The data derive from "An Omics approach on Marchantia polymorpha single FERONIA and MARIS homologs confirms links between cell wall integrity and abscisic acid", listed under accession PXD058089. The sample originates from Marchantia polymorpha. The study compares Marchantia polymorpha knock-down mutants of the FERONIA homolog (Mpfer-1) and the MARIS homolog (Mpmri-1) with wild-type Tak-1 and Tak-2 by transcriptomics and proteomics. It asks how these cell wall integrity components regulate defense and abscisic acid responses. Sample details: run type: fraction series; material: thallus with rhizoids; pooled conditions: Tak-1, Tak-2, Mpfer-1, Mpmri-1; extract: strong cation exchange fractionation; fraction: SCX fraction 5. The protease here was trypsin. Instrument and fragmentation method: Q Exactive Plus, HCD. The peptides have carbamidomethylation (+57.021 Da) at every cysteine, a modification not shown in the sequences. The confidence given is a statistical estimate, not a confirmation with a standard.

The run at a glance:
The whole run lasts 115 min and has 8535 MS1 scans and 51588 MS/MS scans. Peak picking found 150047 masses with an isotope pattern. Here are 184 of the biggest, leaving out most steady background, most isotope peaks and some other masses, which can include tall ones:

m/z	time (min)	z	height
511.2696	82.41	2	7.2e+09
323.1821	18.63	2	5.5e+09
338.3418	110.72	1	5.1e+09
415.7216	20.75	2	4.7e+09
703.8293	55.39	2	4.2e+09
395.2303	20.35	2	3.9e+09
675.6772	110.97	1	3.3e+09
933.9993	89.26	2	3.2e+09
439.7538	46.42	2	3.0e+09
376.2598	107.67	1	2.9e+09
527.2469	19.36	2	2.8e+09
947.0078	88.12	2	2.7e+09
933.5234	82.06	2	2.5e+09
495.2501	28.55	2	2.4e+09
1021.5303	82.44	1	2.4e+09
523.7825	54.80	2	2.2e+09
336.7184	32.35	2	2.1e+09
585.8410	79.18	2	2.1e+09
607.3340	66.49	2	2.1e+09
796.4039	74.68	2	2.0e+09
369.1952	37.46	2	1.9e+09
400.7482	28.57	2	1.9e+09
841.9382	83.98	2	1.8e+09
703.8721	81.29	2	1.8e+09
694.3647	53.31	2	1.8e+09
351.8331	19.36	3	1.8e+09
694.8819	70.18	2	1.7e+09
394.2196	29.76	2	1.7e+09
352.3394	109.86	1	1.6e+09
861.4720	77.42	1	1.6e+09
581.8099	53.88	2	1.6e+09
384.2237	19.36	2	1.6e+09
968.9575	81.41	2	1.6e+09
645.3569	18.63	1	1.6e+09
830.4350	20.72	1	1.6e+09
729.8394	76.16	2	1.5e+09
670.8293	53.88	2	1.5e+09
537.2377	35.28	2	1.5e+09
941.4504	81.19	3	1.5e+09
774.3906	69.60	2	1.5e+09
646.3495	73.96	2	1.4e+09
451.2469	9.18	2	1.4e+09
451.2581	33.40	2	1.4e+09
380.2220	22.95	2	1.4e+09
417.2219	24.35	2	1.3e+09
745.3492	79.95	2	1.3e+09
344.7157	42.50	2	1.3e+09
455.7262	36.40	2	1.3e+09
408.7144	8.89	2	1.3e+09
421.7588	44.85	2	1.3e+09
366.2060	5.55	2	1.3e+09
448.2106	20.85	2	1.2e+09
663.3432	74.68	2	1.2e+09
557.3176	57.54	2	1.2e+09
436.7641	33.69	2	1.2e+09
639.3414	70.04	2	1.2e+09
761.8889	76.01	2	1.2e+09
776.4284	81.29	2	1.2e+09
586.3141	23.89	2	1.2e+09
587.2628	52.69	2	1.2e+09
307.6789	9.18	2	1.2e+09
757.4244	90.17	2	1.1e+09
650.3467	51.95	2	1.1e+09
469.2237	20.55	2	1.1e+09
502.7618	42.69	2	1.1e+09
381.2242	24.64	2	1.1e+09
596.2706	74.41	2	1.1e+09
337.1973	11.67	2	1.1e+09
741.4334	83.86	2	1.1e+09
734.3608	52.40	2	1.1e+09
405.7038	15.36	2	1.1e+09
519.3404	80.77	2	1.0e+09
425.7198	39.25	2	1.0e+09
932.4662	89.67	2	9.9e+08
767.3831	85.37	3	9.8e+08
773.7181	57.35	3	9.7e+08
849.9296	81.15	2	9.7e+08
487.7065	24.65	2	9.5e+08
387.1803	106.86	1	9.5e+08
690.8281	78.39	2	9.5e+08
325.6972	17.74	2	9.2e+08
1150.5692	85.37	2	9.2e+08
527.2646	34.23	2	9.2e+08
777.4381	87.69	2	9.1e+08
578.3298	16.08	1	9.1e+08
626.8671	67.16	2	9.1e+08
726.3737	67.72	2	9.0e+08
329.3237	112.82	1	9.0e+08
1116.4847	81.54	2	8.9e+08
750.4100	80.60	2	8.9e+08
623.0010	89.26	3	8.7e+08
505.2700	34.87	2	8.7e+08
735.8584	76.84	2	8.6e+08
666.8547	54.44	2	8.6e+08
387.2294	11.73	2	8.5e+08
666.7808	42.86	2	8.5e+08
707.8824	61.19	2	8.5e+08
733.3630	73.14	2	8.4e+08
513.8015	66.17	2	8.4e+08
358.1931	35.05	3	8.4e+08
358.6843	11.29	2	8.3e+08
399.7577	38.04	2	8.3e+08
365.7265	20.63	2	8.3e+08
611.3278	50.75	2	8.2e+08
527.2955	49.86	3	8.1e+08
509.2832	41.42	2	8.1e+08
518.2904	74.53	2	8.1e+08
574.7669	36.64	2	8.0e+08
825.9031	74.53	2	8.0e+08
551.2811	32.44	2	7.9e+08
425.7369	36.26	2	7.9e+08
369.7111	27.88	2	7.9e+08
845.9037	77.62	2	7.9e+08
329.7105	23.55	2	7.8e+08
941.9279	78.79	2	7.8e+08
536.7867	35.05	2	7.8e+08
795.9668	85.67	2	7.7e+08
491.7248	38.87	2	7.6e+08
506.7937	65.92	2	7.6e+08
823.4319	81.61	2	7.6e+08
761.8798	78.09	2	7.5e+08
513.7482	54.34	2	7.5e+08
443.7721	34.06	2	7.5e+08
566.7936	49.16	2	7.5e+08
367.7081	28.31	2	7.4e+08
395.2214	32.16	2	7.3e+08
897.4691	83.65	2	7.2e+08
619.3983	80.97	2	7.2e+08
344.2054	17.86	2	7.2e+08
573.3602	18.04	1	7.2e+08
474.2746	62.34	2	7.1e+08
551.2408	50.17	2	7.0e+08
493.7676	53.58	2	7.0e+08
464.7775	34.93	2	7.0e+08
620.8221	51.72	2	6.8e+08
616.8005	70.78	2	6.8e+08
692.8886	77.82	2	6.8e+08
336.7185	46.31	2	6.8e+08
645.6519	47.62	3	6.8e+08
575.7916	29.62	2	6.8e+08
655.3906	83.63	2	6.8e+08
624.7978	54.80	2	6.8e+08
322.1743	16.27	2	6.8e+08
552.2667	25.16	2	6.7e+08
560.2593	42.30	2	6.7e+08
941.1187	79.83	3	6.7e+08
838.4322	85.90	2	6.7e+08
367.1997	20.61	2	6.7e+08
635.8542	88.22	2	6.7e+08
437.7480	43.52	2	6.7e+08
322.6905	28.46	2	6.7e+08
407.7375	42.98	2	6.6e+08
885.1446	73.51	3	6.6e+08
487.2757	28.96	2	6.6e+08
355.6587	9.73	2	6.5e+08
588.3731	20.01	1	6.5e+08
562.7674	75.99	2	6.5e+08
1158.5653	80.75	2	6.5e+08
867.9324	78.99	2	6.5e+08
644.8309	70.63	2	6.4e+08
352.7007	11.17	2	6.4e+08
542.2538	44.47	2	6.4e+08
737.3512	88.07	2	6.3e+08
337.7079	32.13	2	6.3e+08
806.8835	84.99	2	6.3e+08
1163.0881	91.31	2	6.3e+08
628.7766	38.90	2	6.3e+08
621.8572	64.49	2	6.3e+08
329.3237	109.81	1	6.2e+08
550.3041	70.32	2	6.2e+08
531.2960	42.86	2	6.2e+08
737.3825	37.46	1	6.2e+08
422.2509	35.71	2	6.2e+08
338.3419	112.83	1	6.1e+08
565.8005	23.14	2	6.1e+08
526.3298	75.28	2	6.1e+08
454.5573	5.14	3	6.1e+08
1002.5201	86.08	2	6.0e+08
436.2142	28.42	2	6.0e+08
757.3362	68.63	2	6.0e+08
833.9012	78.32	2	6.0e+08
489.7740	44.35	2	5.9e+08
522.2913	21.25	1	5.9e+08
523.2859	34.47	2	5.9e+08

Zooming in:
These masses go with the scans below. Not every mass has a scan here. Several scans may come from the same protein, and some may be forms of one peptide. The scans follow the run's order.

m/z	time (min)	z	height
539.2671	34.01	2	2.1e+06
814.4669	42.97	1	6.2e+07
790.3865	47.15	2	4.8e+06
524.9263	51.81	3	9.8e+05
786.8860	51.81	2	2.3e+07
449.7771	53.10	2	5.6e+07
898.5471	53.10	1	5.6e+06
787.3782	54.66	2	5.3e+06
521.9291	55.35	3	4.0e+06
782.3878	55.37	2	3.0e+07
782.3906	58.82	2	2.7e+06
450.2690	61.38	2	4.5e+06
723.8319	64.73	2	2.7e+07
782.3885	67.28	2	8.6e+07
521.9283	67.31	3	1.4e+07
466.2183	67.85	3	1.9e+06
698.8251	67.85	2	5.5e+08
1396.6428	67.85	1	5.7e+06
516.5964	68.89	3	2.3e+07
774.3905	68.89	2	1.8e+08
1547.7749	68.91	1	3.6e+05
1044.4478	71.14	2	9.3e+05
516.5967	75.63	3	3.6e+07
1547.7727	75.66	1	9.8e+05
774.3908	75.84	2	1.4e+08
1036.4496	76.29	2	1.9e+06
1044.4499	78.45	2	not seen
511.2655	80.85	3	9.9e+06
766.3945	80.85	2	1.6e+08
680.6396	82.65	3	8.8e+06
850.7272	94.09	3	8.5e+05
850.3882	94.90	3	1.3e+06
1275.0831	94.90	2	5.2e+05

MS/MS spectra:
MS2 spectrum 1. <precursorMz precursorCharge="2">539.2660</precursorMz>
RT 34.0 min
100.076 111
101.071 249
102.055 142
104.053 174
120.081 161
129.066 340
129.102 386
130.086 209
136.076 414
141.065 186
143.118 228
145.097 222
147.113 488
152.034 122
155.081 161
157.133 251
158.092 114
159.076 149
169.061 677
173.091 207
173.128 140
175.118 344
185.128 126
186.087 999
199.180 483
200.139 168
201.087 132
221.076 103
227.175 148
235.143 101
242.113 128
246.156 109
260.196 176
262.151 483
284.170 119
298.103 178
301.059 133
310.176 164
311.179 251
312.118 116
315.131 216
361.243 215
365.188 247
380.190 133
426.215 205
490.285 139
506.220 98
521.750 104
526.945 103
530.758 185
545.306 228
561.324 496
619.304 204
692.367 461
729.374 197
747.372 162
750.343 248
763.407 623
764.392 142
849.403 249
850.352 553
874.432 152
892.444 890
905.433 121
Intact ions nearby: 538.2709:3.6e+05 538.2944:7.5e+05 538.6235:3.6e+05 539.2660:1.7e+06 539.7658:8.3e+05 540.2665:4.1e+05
Assigned peaks: 147.113 y1, 260.196 y2, 361.243 y3, 490.285 y4, 561.324 y5, 692.367 y6, 763.407 y7, 892.444 y8, 186.087 b2, 315.131 b3, 129.102 y1-H2O, 130.086 y1-NH3, 874.432 y8-H2O, 169.061 b2-NH3, 298.103 b3-NH3, 158.092 a2, 530.758 p-NH3++, 173.091 internal EA-CO, 201.087 internal EA, 101.071 imm Q, 102.055 imm E, 104.053 imm M
Peptide: GQEAMAETLK, probability 99%

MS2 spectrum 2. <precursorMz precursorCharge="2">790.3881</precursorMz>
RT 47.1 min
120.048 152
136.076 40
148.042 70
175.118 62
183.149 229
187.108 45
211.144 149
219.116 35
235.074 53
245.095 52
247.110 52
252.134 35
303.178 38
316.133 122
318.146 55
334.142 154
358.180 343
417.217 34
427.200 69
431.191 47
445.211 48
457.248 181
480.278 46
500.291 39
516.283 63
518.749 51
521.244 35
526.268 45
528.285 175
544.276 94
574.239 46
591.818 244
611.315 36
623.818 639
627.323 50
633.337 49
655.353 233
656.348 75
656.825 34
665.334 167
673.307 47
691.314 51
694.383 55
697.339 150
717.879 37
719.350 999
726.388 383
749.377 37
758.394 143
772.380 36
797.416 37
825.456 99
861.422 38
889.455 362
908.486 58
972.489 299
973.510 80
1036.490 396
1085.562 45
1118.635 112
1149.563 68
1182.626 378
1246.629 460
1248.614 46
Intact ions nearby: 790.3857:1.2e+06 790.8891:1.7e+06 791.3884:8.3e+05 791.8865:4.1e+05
Assigned peaks: 175.118 y1, 303.178 y2, 1036.490 y9, 518.749 y9++, 1149.563 y10, 1246.629 y11, 623.818 y11++, 697.339 y12++, 187.108 b2, 334.142 b3, 431.191 b4, 544.276 b5, 665.334 y12-CH4SO++, 316.133 b3-H2O, 480.278 b5-CH4SO, 526.268 b5-H2O, 516.283 a5, 358.180 internal M(+15.99)PI, 445.211 internal SM(+15.99)PI
Peptide: VSM(+15.99)PIM(+31.99)VAPTAMQR, probability 90%

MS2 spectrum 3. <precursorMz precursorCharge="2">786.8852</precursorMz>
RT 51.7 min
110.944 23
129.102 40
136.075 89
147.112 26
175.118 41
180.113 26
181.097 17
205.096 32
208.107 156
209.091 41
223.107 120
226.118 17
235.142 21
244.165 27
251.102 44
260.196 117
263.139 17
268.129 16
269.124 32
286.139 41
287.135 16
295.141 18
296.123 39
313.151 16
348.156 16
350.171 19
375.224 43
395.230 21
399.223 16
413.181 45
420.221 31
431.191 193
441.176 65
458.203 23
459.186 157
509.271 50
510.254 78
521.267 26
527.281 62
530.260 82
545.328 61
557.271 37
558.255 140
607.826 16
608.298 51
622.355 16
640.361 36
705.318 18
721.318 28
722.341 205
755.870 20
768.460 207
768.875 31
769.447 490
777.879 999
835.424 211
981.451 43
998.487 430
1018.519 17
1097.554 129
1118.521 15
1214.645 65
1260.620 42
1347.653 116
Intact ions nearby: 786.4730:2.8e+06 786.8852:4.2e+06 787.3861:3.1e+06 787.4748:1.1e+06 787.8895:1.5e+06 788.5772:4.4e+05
Assigned peaks: 175.118 y1, 420.221 y4, 521.267 y5, 608.298 y6, 722.341 y7, 835.424 y8, 998.487 y9, 1097.554 y10, 1260.620 y11, 1347.653 y12, 226.118 b2, 313.151 b3, 705.318 y7-NH3, 208.107 b2-H2O, 209.091 b2-NH3, 295.141 b3-H2O, 296.123 b3-NH3, 458.203 b4-H2O, 459.186 b4-NH3, 557.271 b5-H2O, 558.255 b5-NH3, 721.318 b6-NH3, 777.879 p-H2O++, 223.107 internal SY-CO, 235.142 internal YV-CO, 251.102 internal SY, 263.139 internal YV, 348.156 internal PSY, 350.171 internal SYV, 136.075 imm Y
Peptide: QPSYVYINSTGTSR, probability 99%

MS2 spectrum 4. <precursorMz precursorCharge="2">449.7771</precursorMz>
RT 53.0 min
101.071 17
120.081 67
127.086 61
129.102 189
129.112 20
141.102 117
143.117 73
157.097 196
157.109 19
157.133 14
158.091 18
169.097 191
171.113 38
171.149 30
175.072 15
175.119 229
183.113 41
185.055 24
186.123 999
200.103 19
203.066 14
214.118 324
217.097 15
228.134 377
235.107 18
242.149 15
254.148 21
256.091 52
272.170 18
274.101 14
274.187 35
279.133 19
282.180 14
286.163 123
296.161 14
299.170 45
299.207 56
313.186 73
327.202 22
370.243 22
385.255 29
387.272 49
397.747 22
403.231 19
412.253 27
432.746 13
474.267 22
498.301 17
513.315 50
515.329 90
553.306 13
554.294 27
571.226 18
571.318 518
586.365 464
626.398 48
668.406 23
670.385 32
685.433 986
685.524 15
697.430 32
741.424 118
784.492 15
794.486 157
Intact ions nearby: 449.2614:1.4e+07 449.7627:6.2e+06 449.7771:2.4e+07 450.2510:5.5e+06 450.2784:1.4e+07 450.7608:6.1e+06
Assigned peaks: 175.119 y1, 274.187 y2, 387.272 y3, 515.329 y4, 586.365 y5, 685.433 y6, 214.118 b2, 313.186 b3, 157.109 y1-H2O, 158.091 y1-NH3, 370.243 y3-NH3, 498.301 y4-NH3, 668.406 y6-NH3, 296.161 b3-NH3, 186.123 a2, 143.117 internal VA-CO, 171.113 internal VA, 200.103 internal AQ, 242.149 internal QL, 299.170 internal VAQ, 412.253 internal VAQL, 101.071 imm Q, 129.112 imm R
Peptide: NVVAQLVR, probability 99%
Looks chimeric with: GVAVPALDR (2+), giving 157.097 b2, 228.134 b3, 327.202 b4, 403.231 y3, 474.267 y4, 571.318 y5, 670.385 y6, 741.424 y7

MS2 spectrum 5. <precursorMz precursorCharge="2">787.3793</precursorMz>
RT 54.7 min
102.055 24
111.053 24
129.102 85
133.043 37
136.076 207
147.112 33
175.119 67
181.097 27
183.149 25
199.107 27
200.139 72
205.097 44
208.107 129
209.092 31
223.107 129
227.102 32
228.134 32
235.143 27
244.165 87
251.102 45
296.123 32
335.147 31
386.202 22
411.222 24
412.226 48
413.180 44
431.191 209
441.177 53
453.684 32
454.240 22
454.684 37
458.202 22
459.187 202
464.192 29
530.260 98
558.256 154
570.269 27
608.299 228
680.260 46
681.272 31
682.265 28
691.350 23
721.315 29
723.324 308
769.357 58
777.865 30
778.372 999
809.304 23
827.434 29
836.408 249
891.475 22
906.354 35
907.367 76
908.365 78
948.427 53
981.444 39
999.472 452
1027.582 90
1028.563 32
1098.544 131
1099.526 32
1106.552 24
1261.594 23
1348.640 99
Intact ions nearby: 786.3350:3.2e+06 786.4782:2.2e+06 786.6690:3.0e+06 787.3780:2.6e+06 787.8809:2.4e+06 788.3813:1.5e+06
Relative to scan 3, the neutral mass is about 0.99 Da heavier. Shared peaks include that scan's y1 and y6. Shifted by that mass: scan 3's y7 to 723.324, y8 to 836.408, y9 to 999.472, y10 to 1098.544, y11 to 1261.594.
Assigned peaks: 175.119 y1, 608.299 y6, 723.324 y7, 836.408 y8, 999.472 y9, 1098.544 y10, 1261.594 y11, 1348.640 y12, 208.107 b2-H2O, 209.092 b2-NH3, 296.123 b3-NH3, 458.202 b4-H2O, 459.187 b4-NH3, 558.256 b5-NH3, 721.315 b6-NH3, 778.372 p-H2O++, 223.107 internal SY-CO, 251.102 internal SY, 136.076 imm Y
Peptide: QPSYVYIN(+0.98)STGTSR, probability 99%

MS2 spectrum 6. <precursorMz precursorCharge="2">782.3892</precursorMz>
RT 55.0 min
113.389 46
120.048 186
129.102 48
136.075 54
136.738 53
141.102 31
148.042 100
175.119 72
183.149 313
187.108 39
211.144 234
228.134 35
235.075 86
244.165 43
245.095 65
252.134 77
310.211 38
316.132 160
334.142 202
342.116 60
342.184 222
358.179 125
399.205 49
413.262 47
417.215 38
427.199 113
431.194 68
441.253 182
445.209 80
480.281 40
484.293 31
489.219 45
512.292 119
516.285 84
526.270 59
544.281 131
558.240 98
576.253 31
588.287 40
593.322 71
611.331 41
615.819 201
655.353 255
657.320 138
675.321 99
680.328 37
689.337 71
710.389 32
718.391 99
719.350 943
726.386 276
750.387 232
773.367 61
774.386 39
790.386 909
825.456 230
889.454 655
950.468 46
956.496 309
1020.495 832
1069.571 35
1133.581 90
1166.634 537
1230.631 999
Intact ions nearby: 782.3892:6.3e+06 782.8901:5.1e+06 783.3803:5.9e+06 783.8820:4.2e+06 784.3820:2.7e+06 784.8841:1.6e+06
Compared with scan 2, the neutral mass is about 16.00 Da lighter. The peaks in common include scan 2's b2, b3, b4, b5 and y1. Moved by the same mass, divided by the ion's charge: scan 2's y9 to 1020.495, y10 to 1133.581, y11 to 1230.631, y11++ to 615.819, y12++ to 689.337.
Assigned peaks: 175.119 y1, 719.350 y6, 790.386 y7, 889.454 y8, 1020.495 y9, 1133.581 y10, 1230.631 y11, 615.819 y11++, 689.337 y12++, 187.108 b2, 334.142 b3, 431.194 b4, 544.281 b5, 675.321 b6, 774.386 b7, 655.353 y6-CH4SO, 726.386 y7-CH4SO, 825.456 y8-CH4SO, 956.496 y9-CH4SO, 1166.634 y11-CH4SO, 680.328 y12-H2O++, 316.132 b3-H2O, 480.281 b5-CH4SO, 526.270 b5-H2O, 710.389 b7-CH4SO, 516.285 a5, 750.387 p-CH4SO++, 183.149 internal PI-CO, 211.144 internal PI, 235.075 internal SM(+15.99), 245.095 internal M(+15.99)P, 342.184 internal PIM, 358.179 internal M(+15.99)PI, 399.205 internal MVAP, 441.253 internal PIMV, 445.209 internal SM(+15.99)PI, 489.219 internal M(+15.99)PIM, 512.292 internal PIMVA
Peptide: VSM(+15.99)PIMVAPTAM(+15.99)QR, probability 99%

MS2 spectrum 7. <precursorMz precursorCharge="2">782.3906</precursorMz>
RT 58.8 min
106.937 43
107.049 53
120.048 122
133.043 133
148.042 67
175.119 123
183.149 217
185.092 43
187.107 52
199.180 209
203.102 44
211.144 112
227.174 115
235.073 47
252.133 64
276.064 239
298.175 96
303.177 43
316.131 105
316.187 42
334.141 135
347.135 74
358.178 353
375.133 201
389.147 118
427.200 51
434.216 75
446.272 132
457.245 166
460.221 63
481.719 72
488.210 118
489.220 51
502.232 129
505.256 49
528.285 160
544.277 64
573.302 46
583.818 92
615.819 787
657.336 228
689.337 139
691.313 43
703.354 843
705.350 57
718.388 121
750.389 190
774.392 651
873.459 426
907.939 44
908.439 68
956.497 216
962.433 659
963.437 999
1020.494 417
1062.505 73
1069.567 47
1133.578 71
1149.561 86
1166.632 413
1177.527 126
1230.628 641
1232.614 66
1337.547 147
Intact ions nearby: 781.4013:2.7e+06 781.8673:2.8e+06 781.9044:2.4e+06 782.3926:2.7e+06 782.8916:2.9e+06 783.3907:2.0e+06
Same precursor as scan 6, but 4 min later. A modification may sit on another residue here, which would move the fragments between the two sites. The peaks in common include that scan's b3, b5, y1, y9, y10, y11, y11++ and y12++.
Assigned peaks: 175.119 y1, 303.177 y2, 434.216 y3, 505.256 y4, 703.354 y6, 774.392 y7, 873.459 y8, 1020.494 y9, 1133.578 y10, 1230.628 y11, 615.819 y11++, 689.337 y12++, 187.107 b2, 334.141 b3, 544.277 b5, 691.313 b6, 956.497 y9-CH4SO, 1166.632 y11-CH4SO, 583.818 y11-CH4SO++, 657.336 y12-CH4SO++, 316.131 b3-H2O, 750.389 p-CH4SO++, 183.149 internal PI-CO, 211.144 internal PI, 235.073 internal SM(+15.99), 358.178 internal M(+15.99)PI, 457.245 internal PIM(+15.99)V, 528.285 internal PIM(+15.99)VA
Peptide: VSM(+15.99)PIM(+15.99)VAPTAMQR, probability 99%
Looks chimeric with: ILCDVPCSGDGTIR (2+), giving 227.174 b2, 446.272 y4, 502.232 b4, 705.350 y7, 962.433 y9

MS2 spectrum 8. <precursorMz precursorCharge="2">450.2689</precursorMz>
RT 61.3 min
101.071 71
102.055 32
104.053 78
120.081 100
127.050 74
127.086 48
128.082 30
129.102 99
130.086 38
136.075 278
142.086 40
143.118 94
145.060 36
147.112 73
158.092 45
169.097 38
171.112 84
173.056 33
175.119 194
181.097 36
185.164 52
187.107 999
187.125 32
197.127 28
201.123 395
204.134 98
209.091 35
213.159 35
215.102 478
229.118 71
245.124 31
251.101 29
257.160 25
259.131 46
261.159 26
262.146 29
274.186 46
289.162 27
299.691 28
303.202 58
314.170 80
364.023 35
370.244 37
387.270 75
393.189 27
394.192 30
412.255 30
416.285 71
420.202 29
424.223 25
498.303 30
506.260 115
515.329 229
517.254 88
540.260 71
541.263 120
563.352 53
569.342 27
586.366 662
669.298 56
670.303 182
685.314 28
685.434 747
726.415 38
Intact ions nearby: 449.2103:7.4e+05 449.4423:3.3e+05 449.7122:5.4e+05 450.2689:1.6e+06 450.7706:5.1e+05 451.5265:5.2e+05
Relative to scan 4, this peptide measures about 0.98 Da heavier. Recurring here: that scan's y1, y2, y3, y4, y5 and y6. Shifted by that mass: that scan's b2 to 215.102, b3 to 314.170.
Assigned peaks: 175.119 y1, 274.186 y2, 387.270 y3, 515.329 y4, 586.366 y5, 685.434 y6, 215.102 b2, 314.170 b3, 158.092 y1-NH3, 257.160 y2-NH3, 370.244 y3-NH3, 498.303 y4-NH3, 569.342 y5-NH3, 187.107 a2, 143.118 internal VA-CO, 171.112 internal VA, 185.164 internal LV-CO, 213.159 internal LV, 412.255 internal VAQL, 101.071 imm Q
Peptide: N(+0.98)VVAQLVR, probability 98%

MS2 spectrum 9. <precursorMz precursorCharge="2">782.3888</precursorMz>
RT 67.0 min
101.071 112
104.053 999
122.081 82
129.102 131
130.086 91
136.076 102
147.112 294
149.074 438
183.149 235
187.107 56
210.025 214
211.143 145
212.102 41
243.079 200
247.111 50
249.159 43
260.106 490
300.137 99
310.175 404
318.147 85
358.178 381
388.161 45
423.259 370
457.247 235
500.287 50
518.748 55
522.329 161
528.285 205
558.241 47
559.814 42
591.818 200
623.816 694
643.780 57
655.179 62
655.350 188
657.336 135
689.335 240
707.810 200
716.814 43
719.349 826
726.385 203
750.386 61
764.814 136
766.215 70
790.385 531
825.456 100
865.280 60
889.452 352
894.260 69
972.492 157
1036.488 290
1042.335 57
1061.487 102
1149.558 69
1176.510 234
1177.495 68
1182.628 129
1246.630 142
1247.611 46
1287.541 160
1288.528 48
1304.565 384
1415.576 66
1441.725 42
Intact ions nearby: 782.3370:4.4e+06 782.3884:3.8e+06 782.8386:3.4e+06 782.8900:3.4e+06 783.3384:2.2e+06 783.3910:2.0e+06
The same precursor as scan 6, but 12 min later. A modification may sit on another residue here, which would move the fragments between the two sites. Recurring here: scan 6's b2, y6, y7, y8 and y12++.
Assigned peaks: 719.349 y6, 790.385 y7, 889.452 y8, 1036.488 y9, 518.748 y9++, 1246.630 y11, 623.816 y11++, 689.335 y12++, 187.107 b2, 318.147 b3, 528.285 b5, 457.247 y4-CH4SO, 655.350 y6-CH4SO, 726.385 y7-CH4SO, 825.456 y8-CH4SO, 972.492 y9-CH4SO, 1182.628 y11-CH4SO, 591.818 y11-CH4SO++, 657.336 y12-CH4SO++, 300.137 b3-H2O, 500.287 a5, 750.386 p-CH4SO++, 358.178 internal PIM(+15.99), 101.071 imm Q, 104.053 imm M
Peptide: VSMPIM(+15.99)VAPTAM(+15.99)QR, probability 99%

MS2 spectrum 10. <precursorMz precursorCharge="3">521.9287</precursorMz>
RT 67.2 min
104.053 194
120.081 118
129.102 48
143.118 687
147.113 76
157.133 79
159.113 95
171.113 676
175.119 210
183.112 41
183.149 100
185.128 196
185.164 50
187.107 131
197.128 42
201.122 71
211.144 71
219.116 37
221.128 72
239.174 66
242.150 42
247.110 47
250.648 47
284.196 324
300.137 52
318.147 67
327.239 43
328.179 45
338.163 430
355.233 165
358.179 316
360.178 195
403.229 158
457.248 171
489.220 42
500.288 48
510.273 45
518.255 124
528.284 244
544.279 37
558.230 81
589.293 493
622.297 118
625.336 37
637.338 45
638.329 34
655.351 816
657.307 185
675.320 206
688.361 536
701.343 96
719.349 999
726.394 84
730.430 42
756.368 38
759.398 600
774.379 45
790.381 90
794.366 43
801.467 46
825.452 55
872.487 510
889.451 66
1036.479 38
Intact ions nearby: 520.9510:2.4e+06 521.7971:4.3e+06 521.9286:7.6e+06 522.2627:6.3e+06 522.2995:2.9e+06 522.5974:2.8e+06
Same neutral mass as scan 6, at another charge, but 12 min later. A modification may sit on another residue here, which would move the fragments between the two sites. Recurring here: that scan's b2, b6, y1, y6, y7 and y8.
Assigned peaks: 175.119 y1, 622.297 y5, 719.349 y6, 360.178 y6++, 790.381 y7, 889.451 y8, 187.107 b2, 318.147 b3, 528.284 b5, 675.320 b6, 457.248 y4-CH4SO, 655.351 y6-CH4SO, 701.343 y6-H2O, 328.179 y6-CH4SO++, 825.452 y8-CH4SO, 300.137 b3-H2O, 510.273 b5-H2O, 657.307 b6-H2O, 159.113 a2, 500.288 a5, 358.179 internal PIM(+15.99), 489.220 internal MPIM(+15.99), 625.336 internal PIM(+15.99)VAP, 104.053 imm M
Peptide: VSMPIM(+15.99)VAPTAM(+15.99)QR, probability 99%
Looks chimeric with: AVLAVADLDR (2+), giving 171.113 b2, 284.196 b3, 355.233 b4, 403.229 y3, 518.255 y4, 589.293 y5, 688.361 y6, 759.398 y7, 872.487 y8

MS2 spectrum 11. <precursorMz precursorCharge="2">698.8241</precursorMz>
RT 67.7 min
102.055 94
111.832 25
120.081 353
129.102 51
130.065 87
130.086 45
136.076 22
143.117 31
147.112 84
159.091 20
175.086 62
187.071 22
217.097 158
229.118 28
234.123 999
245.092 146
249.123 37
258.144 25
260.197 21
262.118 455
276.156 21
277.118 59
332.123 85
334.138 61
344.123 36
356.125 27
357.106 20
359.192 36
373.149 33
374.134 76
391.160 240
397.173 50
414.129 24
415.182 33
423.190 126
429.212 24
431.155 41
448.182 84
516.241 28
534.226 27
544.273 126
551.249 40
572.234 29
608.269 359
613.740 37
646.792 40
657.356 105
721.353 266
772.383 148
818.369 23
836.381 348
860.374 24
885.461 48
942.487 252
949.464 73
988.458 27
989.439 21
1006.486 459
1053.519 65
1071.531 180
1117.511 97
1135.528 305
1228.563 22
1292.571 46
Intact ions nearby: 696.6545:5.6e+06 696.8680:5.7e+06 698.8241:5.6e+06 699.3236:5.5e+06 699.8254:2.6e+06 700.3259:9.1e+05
Assigned peaks: 147.112 y1, 276.156 y2, 423.190 y3, 551.249 y4, 608.269 y5, 721.353 y6, 836.381 y7, 949.464 y8, 1006.486 y9, 1135.528 y10, 262.118 b2, 391.160 b3, 448.182 b4, 129.102 y1-H2O, 130.086 y1-NH3, 258.144 y2-H2O, 359.192 y3-CH4SO, 534.226 y4-NH3, 544.273 y5-CH4SO, 657.356 y6-CH4SO, 772.383 y7-CH4SO, 818.369 y7-H2O, 885.461 y8-CH4SO, 942.487 y9-CH4SO, 1071.531 y10-CH4SO, 1117.511 y10-H2O, 245.092 b2-NH3, 373.149 b3-H2O, 374.134 b3-NH3, 431.155 b4-NH3, 234.123 a2, 187.071 internal EG, 229.118 internal LD, 249.123 internal FE-CO, 277.118 internal FE, 334.138 internal FEG, 415.182 internal EGLD, 102.055 imm E, 120.081 imm F
Peptide: NFEGLDLGQM(+15.99)EK, probability 99%

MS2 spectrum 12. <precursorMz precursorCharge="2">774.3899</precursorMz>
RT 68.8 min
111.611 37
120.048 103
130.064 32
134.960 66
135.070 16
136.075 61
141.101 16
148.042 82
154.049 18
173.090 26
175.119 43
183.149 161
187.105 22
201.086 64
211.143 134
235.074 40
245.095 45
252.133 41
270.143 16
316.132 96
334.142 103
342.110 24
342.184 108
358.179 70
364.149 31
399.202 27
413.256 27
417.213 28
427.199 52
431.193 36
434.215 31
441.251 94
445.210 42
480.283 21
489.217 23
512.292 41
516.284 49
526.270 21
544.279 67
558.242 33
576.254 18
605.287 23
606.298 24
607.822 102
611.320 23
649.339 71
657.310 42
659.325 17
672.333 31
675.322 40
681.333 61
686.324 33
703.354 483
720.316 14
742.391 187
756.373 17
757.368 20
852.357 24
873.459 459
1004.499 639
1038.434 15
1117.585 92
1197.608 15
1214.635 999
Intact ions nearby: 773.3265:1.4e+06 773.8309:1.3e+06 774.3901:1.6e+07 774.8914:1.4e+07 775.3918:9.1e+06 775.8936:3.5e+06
Relative to scan 9, this peptide measures about 16.00 Da lighter. Shared peaks include that scan's b2. Moved by the same mass, divided by the ion's charge: that scan's y6 to 703.354, y8 to 873.459, y12++ to 681.333.
Assigned peaks: 175.119 y1, 434.215 y3, 606.298 y5, 703.354 y6, 873.459 y8, 1004.499 y9, 1117.585 y10, 1214.635 y11, 607.822 y11++, 681.333 y12++, 187.105 b2, 334.142 b3, 431.193 b4, 544.279 b5, 675.322 b6, 686.324 y6-NH3, 757.368 y7-NH3, 1197.608 y11-NH3, 649.339 y12-CH4SO++, 672.333 y12-H2O++, 270.143 b3-CH4SO, 316.132 b3-H2O, 480.283 b5-CH4SO, 526.270 b5-H2O, 611.320 b6-CH4SO, 657.310 b6-H2O, 756.373 b7-H2O, 516.284 a5, 742.391 p-CH4SO++, 173.090 internal TA, 183.149 internal PI-CO, 211.143 internal PI, 235.074 internal SM(+15.99), 245.095 internal M(+15.99)P, 342.184 internal PIM, 358.179 internal M(+15.99)PI, 441.251 internal PIMV, 445.210 internal SM(+15.99)PI, 489.217 internal M(+15.99)PIM, 512.292 internal PIMVA
Peptide: VSM(+15.99)PIMVAPTAMQR, probability 99%

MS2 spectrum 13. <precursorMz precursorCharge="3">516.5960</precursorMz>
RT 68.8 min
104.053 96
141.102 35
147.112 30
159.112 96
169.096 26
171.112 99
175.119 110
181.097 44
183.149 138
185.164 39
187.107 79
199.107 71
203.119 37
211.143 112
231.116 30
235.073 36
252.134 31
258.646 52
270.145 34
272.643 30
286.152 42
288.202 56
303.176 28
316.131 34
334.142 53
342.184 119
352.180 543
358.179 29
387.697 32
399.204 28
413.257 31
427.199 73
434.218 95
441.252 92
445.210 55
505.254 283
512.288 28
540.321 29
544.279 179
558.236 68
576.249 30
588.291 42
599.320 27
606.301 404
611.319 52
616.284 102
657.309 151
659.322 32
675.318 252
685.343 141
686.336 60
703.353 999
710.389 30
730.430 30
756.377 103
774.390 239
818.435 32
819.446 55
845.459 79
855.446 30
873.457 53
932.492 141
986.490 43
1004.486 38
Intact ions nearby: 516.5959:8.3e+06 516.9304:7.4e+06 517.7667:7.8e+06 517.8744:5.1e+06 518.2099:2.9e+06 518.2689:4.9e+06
The same neutral mass as scan 12, at another charge and at about the same time. Recurring here: scan 12's b3, b5, b6, y1, y3, y5, y6 and y8.
Assigned peaks: 175.119 y1, 303.176 y2, 434.218 y3, 505.254 y4, 606.301 y5, 703.353 y6, 352.180 y6++, 387.697 y7++, 873.457 y8, 187.107 b2, 334.142 b3, 544.279 b5, 675.318 b6, 774.390 b7, 286.152 y2-NH3, 588.291 y5-H2O, 685.343 y6-H2O, 855.446 y8-H2O, 986.490 y9-H2O, 169.096 b2-H2O, 270.145 b3-CH4SO, 316.131 b3-H2O, 611.319 b6-CH4SO, 657.309 b6-H2O, 710.389 b7-CH4SO, 756.377 b7-H2O, 159.112 a2, 171.112 internal VA, 181.097 internal PT-H2O, 183.149 internal PI-CO, 199.107 internal PT, 203.119 internal MV-CO, 211.143 internal PI, 231.116 internal MV, 235.073 internal SM(+15.99), 342.184 internal PIM, 358.179 internal M(+15.99)PI, 399.204 internal MVAP, 441.252 internal PIMV, 445.210 internal SM(+15.99)PI, 512.288 internal PIMVA, 104.053 imm M
Peptide: VSM(+15.99)PIMVAPTAMQR, probability 99%

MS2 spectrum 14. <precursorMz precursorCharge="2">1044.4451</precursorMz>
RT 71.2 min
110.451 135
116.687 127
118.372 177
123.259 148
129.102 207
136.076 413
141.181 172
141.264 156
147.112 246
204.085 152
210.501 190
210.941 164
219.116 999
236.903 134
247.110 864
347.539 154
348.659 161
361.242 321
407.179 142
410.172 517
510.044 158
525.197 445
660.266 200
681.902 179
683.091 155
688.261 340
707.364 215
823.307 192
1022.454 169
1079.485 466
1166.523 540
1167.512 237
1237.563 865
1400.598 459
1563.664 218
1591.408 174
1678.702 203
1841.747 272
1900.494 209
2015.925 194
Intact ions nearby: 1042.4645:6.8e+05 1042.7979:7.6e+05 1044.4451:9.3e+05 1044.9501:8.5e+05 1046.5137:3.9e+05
Assigned peaks: 147.112 y1, 361.242 y3, 707.364 y5, 1022.454 y8, 1079.485 y9, 1166.523 y10, 1237.563 y11, 1563.664 y13, 1678.702 y14, 1841.747 y15, 247.110 b2, 410.172 b3, 525.197 b4, 688.261 b5, 129.102 y1-H2O, 219.116 a2, 660.266 a5, 136.076 imm Y
Peptide: M(+15.99)VYDYYASGAEDQW(+31.99)TLK, probability 85%

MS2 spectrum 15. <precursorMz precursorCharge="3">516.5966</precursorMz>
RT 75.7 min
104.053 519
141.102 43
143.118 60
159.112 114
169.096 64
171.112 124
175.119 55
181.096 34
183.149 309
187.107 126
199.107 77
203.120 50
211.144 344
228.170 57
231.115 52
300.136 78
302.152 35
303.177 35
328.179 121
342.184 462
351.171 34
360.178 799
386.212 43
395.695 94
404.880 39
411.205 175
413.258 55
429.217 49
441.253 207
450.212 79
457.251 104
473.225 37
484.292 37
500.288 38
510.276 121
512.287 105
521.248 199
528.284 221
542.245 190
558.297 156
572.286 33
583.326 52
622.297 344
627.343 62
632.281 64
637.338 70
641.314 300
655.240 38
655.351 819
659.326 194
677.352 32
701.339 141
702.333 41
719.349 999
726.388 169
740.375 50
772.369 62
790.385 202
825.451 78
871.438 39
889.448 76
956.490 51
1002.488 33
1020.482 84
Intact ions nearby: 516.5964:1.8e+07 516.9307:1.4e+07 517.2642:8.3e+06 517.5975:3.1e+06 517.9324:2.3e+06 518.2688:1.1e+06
Same precursor as scan 13, but 7 min later. A modification may sit on another residue here, which would move the fragments between the two sites. Shared peaks include that scan's b2, y1 and y2.
Assigned peaks: 175.119 y1, 303.177 y2, 450.212 y3, 521.248 y4, 622.297 y5, 719.349 y6, 360.178 y6++, 790.385 y7, 395.695 y7++, 889.448 y8, 187.107 b2, 528.284 b5, 659.326 b6, 386.212 y3-CH4SO, 457.251 y4-CH4SO, 558.297 y5-CH4SO, 655.351 y6-CH4SO, 701.339 y6-H2O, 328.179 y6-CH4SO++, 351.171 y6-H2O++, 726.388 y7-CH4SO, 772.369 y7-H2O, 825.451 y8-CH4SO, 871.438 y8-H2O, 956.490 y9-CH4SO, 1002.488 y9-H2O, 169.096 b2-H2O, 300.136 b3-H2O, 510.276 b5-H2O, 641.314 b6-H2O, 740.375 b7-H2O, 159.112 a2, 500.288 a5, 143.118 internal VA-CO, 171.112 internal VA, 181.096 internal PT-H2O, 183.149 internal PI-CO, 199.107 internal PT, 203.120 internal MV-CO, 211.144 internal PI, 231.115 internal MV, 302.152 internal MVA, 342.184 internal MPI, 429.217 internal SMPI, 441.253 internal PIMV, 473.225 internal MPIM, 512.287 internal PIMVA, 104.053 imm M
Peptide: VSMPIMVAPTAM(+15.99)QR, probability 99%

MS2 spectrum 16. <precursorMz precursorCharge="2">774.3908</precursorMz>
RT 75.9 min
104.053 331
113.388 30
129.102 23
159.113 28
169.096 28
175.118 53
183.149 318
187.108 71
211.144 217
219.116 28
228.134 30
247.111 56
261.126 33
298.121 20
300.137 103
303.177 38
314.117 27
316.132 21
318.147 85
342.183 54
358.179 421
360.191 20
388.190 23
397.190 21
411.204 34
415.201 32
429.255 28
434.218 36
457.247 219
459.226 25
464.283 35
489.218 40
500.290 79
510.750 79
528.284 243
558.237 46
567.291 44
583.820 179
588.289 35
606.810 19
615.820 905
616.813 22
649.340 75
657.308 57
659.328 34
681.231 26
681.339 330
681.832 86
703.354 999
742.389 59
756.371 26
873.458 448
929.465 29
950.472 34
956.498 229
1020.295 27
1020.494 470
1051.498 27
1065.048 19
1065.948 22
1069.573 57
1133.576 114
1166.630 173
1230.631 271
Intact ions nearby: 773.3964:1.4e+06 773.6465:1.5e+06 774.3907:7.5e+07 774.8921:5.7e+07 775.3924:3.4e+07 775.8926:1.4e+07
The same neutral mass as scan 13, at another charge, but 7 min later. A modification may sit on another residue here, which would move the fragments between the two sites. Shared peaks include scan 13's b2, y1, y2, y3, y6 and y8.
Assigned peaks: 175.118 y1, 303.177 y2, 434.218 y3, 703.354 y6, 873.458 y8, 1020.494 y9, 510.750 y9++, 1133.576 y10, 567.291 y10++, 1230.631 y11, 615.820 y11++, 681.339 y12++, 187.108 b2, 318.147 b3, 415.201 b4, 528.284 b5, 588.289 y5-H2O, 956.498 y9-CH4SO, 1069.573 y10-CH4SO, 1166.630 y11-CH4SO, 583.820 y11-CH4SO++, 606.810 y11-H2O++, 649.340 y12-CH4SO++, 169.096 b2-H2O, 300.137 b3-H2O, 397.190 b4-H2O, 657.308 b6-H2O, 756.371 b7-H2O, 159.113 a2, 500.290 a5, 742.389 p-CH4SO++, 183.149 internal PI-CO, 211.144 internal PI, 219.116 internal M(+15.99)V-CO, 247.111 internal M(+15.99)V, 261.126 internal IM(+15.99), 298.121 internal SMP-H2O, 316.132 internal SMP, 342.183 internal MPI, 358.179 internal PIM(+15.99), 457.247 internal PIM(+15.99)V, 489.218 internal MPIM(+15.99), 104.053 imm M
Peptide: VSMPIM(+15.99)VAPTAMQR, probability 99%

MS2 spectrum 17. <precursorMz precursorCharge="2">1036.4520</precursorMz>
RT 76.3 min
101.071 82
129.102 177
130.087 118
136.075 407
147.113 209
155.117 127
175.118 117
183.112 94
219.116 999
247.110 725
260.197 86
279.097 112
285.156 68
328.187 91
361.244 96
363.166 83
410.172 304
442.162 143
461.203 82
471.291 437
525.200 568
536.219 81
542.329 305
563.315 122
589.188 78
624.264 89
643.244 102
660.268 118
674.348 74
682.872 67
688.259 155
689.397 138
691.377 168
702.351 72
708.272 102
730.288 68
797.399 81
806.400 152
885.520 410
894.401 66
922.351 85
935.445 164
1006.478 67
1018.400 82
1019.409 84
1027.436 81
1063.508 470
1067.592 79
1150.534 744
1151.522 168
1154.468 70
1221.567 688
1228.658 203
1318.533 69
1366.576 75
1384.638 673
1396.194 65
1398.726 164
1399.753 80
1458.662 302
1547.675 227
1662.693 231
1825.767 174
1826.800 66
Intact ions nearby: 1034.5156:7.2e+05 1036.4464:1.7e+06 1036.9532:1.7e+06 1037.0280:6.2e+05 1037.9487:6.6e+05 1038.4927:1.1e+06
Against scan 14, the neutral mass is about 15.99 Da lighter. Recurring here: scan 14's b2, b3, b4, b5, y1 and y3. Moved by the same mass: that scan's y5 to 691.377, y8 to 1006.478, y9 to 1063.508, y10 to 1150.534, y11 to 1221.567.
Assigned peaks: 147.113 y1, 260.197 y2, 361.244 y3, 563.315 y4, 691.377 y5, 806.400 y6, 935.445 y7, 1006.478 y8, 1063.508 y9, 1150.534 y10, 1221.567 y11, 1384.638 y12, 1547.675 y13, 1825.767 y15, 247.110 b2, 410.172 b3, 525.200 b4, 688.259 b5, 922.351 b7, 129.102 y1-H2O, 130.087 y1-NH3, 674.348 y5-NH3, 183.112 b2-CH4SO, 461.203 b4-CH4SO, 624.264 b5-CH4SO, 219.116 a2, 660.268 a5, 1027.436 p-H2O++, 279.097 internal YD, 442.162 internal YDY, 101.071 imm Q, 136.075 imm Y
Peptide: M(+15.99)VYDYYASGAEDQW(+15.99)TLK, probability 90%

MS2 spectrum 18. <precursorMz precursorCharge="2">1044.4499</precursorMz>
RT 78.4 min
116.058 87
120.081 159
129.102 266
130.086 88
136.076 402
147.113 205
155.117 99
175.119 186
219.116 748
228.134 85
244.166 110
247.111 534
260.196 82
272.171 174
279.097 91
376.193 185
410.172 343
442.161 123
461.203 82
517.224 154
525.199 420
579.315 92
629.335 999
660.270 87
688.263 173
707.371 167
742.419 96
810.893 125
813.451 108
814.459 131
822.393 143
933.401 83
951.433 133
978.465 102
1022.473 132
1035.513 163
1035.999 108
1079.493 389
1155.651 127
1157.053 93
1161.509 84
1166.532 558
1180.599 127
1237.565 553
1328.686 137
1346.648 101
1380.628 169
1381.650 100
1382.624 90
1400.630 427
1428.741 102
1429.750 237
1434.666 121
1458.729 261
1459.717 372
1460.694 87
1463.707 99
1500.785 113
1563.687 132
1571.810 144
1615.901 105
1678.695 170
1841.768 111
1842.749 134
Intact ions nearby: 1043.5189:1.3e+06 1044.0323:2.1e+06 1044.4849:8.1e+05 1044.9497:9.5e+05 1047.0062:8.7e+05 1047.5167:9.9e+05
The same precursor as scan 14, but 7 min later. The peaks in common include scan 14's y5, y8, y9, y10, y11, y13, y14 and y15.
Assigned peaks: 147.113 y1, 260.196 y2, 579.315 y4, 707.371 y5, 822.393 y6, 951.433 y7, 1022.473 y8, 1079.493 y9, 1166.532 y10, 1237.565 y11, 1400.630 y12, 1563.687 y13, 1678.695 y14, 1841.768 y15, 247.111 b2, 410.172 b3, 525.199 b4, 688.263 b5, 129.102 y1-H2O, 130.086 y1-NH3, 1382.624 y12-H2O, 461.203 b4-CH4SO, 219.116 a2, 660.270 a5, 279.097 internal YD, 442.161 internal YDY, 136.076 imm Y
Peptide: M(+15.99)VYDYYASGAEDQW(+31.99)TLK, probability 85%

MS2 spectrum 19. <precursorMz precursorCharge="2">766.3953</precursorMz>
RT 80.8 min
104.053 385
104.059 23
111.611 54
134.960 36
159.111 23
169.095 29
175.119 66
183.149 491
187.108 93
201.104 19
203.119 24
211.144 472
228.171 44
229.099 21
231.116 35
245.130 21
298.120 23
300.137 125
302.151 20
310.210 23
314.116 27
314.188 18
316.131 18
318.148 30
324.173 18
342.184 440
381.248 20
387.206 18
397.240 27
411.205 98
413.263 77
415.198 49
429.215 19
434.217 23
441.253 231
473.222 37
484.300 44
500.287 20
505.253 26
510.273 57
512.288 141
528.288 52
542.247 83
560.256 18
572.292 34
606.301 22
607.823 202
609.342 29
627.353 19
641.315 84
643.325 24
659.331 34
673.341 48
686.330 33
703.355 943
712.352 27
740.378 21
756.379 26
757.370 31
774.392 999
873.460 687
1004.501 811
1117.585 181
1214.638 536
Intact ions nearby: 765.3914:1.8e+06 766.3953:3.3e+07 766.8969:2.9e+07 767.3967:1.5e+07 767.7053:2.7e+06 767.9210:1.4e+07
Compared with scan 12, the neutral mass is about 15.99 Da lighter. Recurring here: scan 12's y3, y5, y6, y8, y9, y10, y11 and y11++. Moved by the same mass, divided by the ion's charge: that scan's b3 to 318.148, b4 to 415.198, b5 to 528.288, b6 to 659.331, y12++ to 673.341.
Assigned peaks: 175.119 y1, 434.217 y3, 505.253 y4, 606.301 y5, 703.355 y6, 774.392 y7, 873.460 y8, 1004.501 y9, 1117.585 y10, 1214.638 y11, 607.823 y11++, 673.341 y12++, 187.108 b2, 318.148 b3, 415.198 b4, 528.288 b5, 659.331 b6, 686.330 y6-NH3, 756.379 y7-H2O, 757.370 y7-NH3, 169.095 b2-H2O, 300.137 b3-H2O, 510.273 b5-H2O, 641.315 b6-H2O, 740.378 b7-H2O, 159.111 a2, 387.206 a4, 500.287 a5, 183.149 internal PI-CO, 201.104 internal MP-CO, 211.144 internal PI, 229.099 internal MP, 231.116 internal MV, 245.130 internal IM, 298.120 internal SMP-H2O, 302.151 internal MVA, 316.131 internal SMP, 342.184 internal MPI, 429.215 internal SMPI, 441.253 internal PIMV, 473.222 internal MPIM, 512.288 internal PIMVA, 609.342 internal PIMVAP, 104.053 imm M
Peptide: VSMPIMVAPTAMQR, probability 99%

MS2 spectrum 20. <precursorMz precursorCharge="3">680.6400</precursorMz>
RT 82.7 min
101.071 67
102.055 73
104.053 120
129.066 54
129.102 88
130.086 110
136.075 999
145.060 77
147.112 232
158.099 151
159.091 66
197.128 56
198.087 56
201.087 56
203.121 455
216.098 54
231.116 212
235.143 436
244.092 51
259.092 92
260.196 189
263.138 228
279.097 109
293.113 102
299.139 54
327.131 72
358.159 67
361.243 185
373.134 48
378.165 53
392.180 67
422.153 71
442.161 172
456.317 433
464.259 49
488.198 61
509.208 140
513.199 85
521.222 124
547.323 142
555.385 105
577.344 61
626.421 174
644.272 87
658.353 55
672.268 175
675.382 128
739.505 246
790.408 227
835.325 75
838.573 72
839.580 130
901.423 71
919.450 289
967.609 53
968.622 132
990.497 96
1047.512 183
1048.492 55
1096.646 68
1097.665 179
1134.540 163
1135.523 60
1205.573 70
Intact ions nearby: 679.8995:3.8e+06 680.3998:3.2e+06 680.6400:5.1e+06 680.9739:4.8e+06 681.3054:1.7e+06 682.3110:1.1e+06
Compared with scan 17, the neutral mass is about 31.99 Da lighter. The peaks in common include scan 17's y1, y2 and y3.
Assigned peaks: 147.112 y1, 260.196 y2, 361.243 y3, 547.323 y4, 675.382 y5, 790.408 y6, 919.450 y7, 990.497 y8, 1047.512 y9, 1134.540 y10, 1205.573 y11, 231.116 b2, 509.208 b4, 672.268 b5, 835.325 b6, 129.102 y1-H2O, 130.086 y1-NH3, 658.353 y5-NH3, 203.121 a2, 644.272 a5, 129.066 internal GA, 145.060 internal SG, 198.087 internal ASG-H2O, 201.087 internal AE, 216.098 internal ASG, 244.092 internal DQ, 279.097 internal YD, 299.139 internal YY-CO, 327.131 internal YY, 373.134 internal EDQ, 378.165 internal VYD, 442.161 internal YDY, 513.199 internal DYYA, 101.071 imm Q, 102.055 imm E, 104.053 imm M, 136.075 imm Y, 159.091 imm W
Peptide: MVYDYYASGAEDQWTLK, probability 99%
Looks chimeric with: VYEEVLAVPVIK (2+), giving 263.138 b2, 392.180 b3, 456.317 y4, 521.222 b4, 555.385 y5, 626.421 y6, 739.505 y7, 838.573 y8

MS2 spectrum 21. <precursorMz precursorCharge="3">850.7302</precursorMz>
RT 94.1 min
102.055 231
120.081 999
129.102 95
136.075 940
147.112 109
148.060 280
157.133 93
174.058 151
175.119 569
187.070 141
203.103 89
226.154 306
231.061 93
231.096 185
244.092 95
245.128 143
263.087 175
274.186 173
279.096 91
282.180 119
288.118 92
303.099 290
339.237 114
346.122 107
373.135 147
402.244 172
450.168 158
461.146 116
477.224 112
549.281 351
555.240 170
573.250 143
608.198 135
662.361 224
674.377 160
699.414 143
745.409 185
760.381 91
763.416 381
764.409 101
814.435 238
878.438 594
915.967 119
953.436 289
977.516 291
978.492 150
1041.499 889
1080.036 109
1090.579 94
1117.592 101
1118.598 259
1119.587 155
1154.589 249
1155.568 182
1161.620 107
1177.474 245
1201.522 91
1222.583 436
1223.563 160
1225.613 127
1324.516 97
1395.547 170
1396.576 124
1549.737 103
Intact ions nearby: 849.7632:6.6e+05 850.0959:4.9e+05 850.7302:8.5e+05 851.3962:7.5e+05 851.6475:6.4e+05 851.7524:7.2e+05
Assigned peaks: 175.119 y1, 274.186 y2, 402.244 y3, 549.281 y4, 662.361 y5, 763.416 y6, 878.438 y7, 1041.499 y8, 1154.589 y9, 1225.613 y10, 187.070 b2, 244.092 b3, 373.135 b4, 573.250 b6, 1177.474 b12, 1324.516 b13, 1395.547 b14, 699.414 y6-CH4SO, 745.409 y6-H2O, 814.435 y7-CH4SO, 1090.579 y9-CH4SO, 1161.620 y10-CH4SO, 555.240 b6-H2O, 203.103 internal ET-CO, 231.096 internal ET, 279.096 internal YD, 288.118 internal GET, 102.055 imm E, 120.081 imm F, 136.075 imm Y
Peptide: ADGETVGMETEGFAIYDTLM(+15.99)QVR with an M+1 precursor, probability 90%

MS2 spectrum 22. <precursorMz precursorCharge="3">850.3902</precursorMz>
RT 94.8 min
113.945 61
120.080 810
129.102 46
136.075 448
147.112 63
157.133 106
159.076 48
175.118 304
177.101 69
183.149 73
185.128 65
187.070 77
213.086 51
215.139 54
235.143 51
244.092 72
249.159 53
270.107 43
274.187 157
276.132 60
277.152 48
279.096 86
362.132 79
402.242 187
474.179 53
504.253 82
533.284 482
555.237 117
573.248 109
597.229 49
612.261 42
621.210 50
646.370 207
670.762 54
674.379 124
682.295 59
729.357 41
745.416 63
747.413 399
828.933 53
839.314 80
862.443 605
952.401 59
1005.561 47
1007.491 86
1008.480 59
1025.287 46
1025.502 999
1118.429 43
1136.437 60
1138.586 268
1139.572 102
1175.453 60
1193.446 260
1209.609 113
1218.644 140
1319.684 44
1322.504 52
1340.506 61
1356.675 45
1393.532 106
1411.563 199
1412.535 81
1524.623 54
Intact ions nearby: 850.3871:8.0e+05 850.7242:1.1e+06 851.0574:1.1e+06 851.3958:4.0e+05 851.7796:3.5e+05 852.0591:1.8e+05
Assigned peaks: 175.118 y1, 274.187 y2, 402.242 y3, 533.284 y4, 646.370 y5, 747.413 y6, 862.443 y7, 1025.502 y8, 1138.586 y9, 1209.609 y10, 1356.675 y11, 187.070 b2, 244.092 b3, 474.179 b5, 573.248 b6, 1136.437 b11, 1193.446 b12, 1340.506 b13, 1411.563 b14, 1524.623 b15, 1007.491 y8-H2O, 1008.480 y8-NH3, 504.253 y8-H2O++, 555.237 b6-H2O, 612.261 b7-H2O, 1118.429 b11-H2O, 1175.453 b12-H2O, 1322.504 b13-H2O, 1393.532 b14-H2O, 159.076 a2, 157.133 internal AI-CO, 185.128 internal AI, 215.139 internal TL, 249.159 internal IY-CO, 276.132 internal GFA, 277.152 internal IY, 279.096 internal YD, 120.080 imm F, 136.075 imm Y
Peptide: ADGETVGM(+15.99)ETEGFAIYDTLMQVR, probability 99%

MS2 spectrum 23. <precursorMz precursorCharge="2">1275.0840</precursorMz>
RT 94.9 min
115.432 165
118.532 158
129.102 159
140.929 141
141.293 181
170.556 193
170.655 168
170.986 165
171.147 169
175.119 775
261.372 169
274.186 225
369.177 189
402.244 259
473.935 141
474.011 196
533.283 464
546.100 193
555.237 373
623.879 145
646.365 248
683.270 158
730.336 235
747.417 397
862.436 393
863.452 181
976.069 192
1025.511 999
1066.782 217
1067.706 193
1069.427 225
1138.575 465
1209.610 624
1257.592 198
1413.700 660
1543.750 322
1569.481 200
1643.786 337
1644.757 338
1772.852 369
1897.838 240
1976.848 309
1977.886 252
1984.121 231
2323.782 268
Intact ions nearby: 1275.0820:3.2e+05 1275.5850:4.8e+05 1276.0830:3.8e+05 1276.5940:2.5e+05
The same neutral mass as scan 22, in a different charge state and at about the same time. The peaks in common include that scan's y3, y4, y5, y6, y7, y8, y9 and y10.
Assigned peaks: 175.119 y1, 274.186 y2, 402.244 y3, 533.283 y4, 646.365 y5, 747.417 y6, 862.436 y7, 1025.511 y8, 1138.575 y9, 1209.610 y10, 1413.700 y12, 1643.786 y14, 1772.852 y15, 555.237 b6-H2O
Peptide: ADGETVGM(+15.99)ETEGFAIYDTLMQVR, probability 99%

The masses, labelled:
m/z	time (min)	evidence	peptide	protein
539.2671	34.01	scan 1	GQEAMAETLK	ATP-dependent Clp protease proteolytic subunit (A0A176WA01)
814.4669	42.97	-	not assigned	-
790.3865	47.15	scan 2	VSM(+15.99)PIM(+31.99)VAPTAMQR	(S)-2-hydroxy-acid oxidase (A0AAF6AK88)
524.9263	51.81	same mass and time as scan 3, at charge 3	QPSYVYINSTGTSR	ATP-dependent Clp protease proteolytic subunit (A0A176WA01)
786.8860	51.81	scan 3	QPSYVYINSTGTSR	ATP-dependent Clp protease proteolytic subunit (A0A176WA01)
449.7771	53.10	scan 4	NVVAQLVR	(S)-2-hydroxy-acid oxidase (A0AAF6AK88)
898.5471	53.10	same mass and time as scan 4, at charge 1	NVVAQLVR	(S)-2-hydroxy-acid oxidase (A0AAF6AK88)
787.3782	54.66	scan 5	QPSYVYIN(+0.98)STGTSR	ATP-dependent Clp protease proteolytic subunit (A0A176WA01)
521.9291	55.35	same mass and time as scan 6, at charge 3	VSM(+15.99)PIMVAPTAM(+15.99)QR	(S)-2-hydroxy-acid oxidase (A0AAF6AK88)
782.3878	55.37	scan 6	VSM(+15.99)PIMVAPTAM(+15.99)QR	(S)-2-hydroxy-acid oxidase (A0AAF6AK88)
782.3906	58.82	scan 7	VSM(+15.99)PIM(+15.99)VAPTAMQR	(S)-2-hydroxy-acid oxidase (A0AAF6AK88)
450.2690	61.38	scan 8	N(+0.98)VVAQLVR	(S)-2-hydroxy-acid oxidase (A0AAF6AK88)
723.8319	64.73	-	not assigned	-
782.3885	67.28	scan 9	VSMPIM(+15.99)VAPTAM(+15.99)QR	(S)-2-hydroxy-acid oxidase (A0AAF6AK88)
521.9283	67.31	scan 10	VSMPIM(+15.99)VAPTAM(+15.99)QR	(S)-2-hydroxy-acid oxidase (A0AAF6AK88)
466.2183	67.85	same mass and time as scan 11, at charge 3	NFEGLDLGQM(+15.99)EK	(S)-2-hydroxy-acid oxidase (A0AAF6AK88)
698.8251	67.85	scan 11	NFEGLDLGQM(+15.99)EK	(S)-2-hydroxy-acid oxidase (A0AAF6AK88)
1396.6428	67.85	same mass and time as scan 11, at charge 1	NFEGLDLGQM(+15.99)EK	(S)-2-hydroxy-acid oxidase (A0AAF6AK88)
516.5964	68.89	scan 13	VSM(+15.99)PIMVAPTAMQR	(S)-2-hydroxy-acid oxidase (A0AAF6AK88)
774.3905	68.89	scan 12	VSM(+15.99)PIMVAPTAMQR	(S)-2-hydroxy-acid oxidase (A0AAF6AK88)
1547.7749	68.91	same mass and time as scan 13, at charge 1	VSM(+15.99)PIMVAPTAMQR	(S)-2-hydroxy-acid oxidase (A0AAF6AK88)
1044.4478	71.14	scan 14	M(+15.99)VYDYYASGAEDQW(+31.99)TLK	(S)-2-hydroxy-acid oxidase (A0AAF6AK88)
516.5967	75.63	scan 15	VSMPIMVAPTAM(+15.99)QR	(S)-2-hydroxy-acid oxidase (A0AAF6AK88)
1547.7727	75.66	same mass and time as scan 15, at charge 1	VSMPIMVAPTAM(+15.99)QR	(S)-2-hydroxy-acid oxidase (A0AAF6AK88)
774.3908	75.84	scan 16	VSMPIM(+15.99)VAPTAMQR	(S)-2-hydroxy-acid oxidase (A0AAF6AK88)
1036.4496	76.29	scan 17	M(+15.99)VYDYYASGAEDQW(+15.99)TLK	(S)-2-hydroxy-acid oxidase (A0AAF6AK88)
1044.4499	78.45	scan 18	M(+15.99)VYDYYASGAEDQW(+31.99)TLK	(S)-2-hydroxy-acid oxidase (A0AAF6AK88)
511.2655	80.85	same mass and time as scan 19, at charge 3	VSMPIMVAPTAMQR	(S)-2-hydroxy-acid oxidase (A0AAF6AK88)
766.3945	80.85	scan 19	VSMPIMVAPTAMQR	(S)-2-hydroxy-acid oxidase (A0AAF6AK88)
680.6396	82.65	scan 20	MVYDYYASGAEDQWTLK	(S)-2-hydroxy-acid oxidase (A0AAF6AK88)
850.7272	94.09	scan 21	ADGETVGMETEGFAIYDTLM(+15.99)QVR with an M+1 precursor	ATP-dependent Clp protease proteolytic subunit (A0A176WA01)
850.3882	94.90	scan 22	ADGETVGM(+15.99)ETEGFAIYDTLMQVR	ATP-dependent Clp protease proteolytic subunit (A0A176WA01)
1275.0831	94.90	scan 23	ADGETVGM(+15.99)ETEGFAIYDTLMQVR	ATP-dependent Clp protease proteolytic subunit (A0A176WA01)

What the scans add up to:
- Scans 1, 3, 5, 21, 22 and 23: 3 peptides of ATP-dependent Clp protease proteolytic subunit (AXG93_1433s1320, A0A176WA01). These scans cover residues 156-192 and 302-311 of its 335 residues.
- Scans 2, 4, 6, 7, 8, 9, 10, 11, 12, 13, 14, 15, 16, 17, 18, 19 and 20: 4 peptides of (S)-2-hydroxy-acid oxidase (Mp_1g01210, A0AAF6AK88). These scans cover residues 25-41, 74-87, 140-147 and 187-198 of its 378 residues.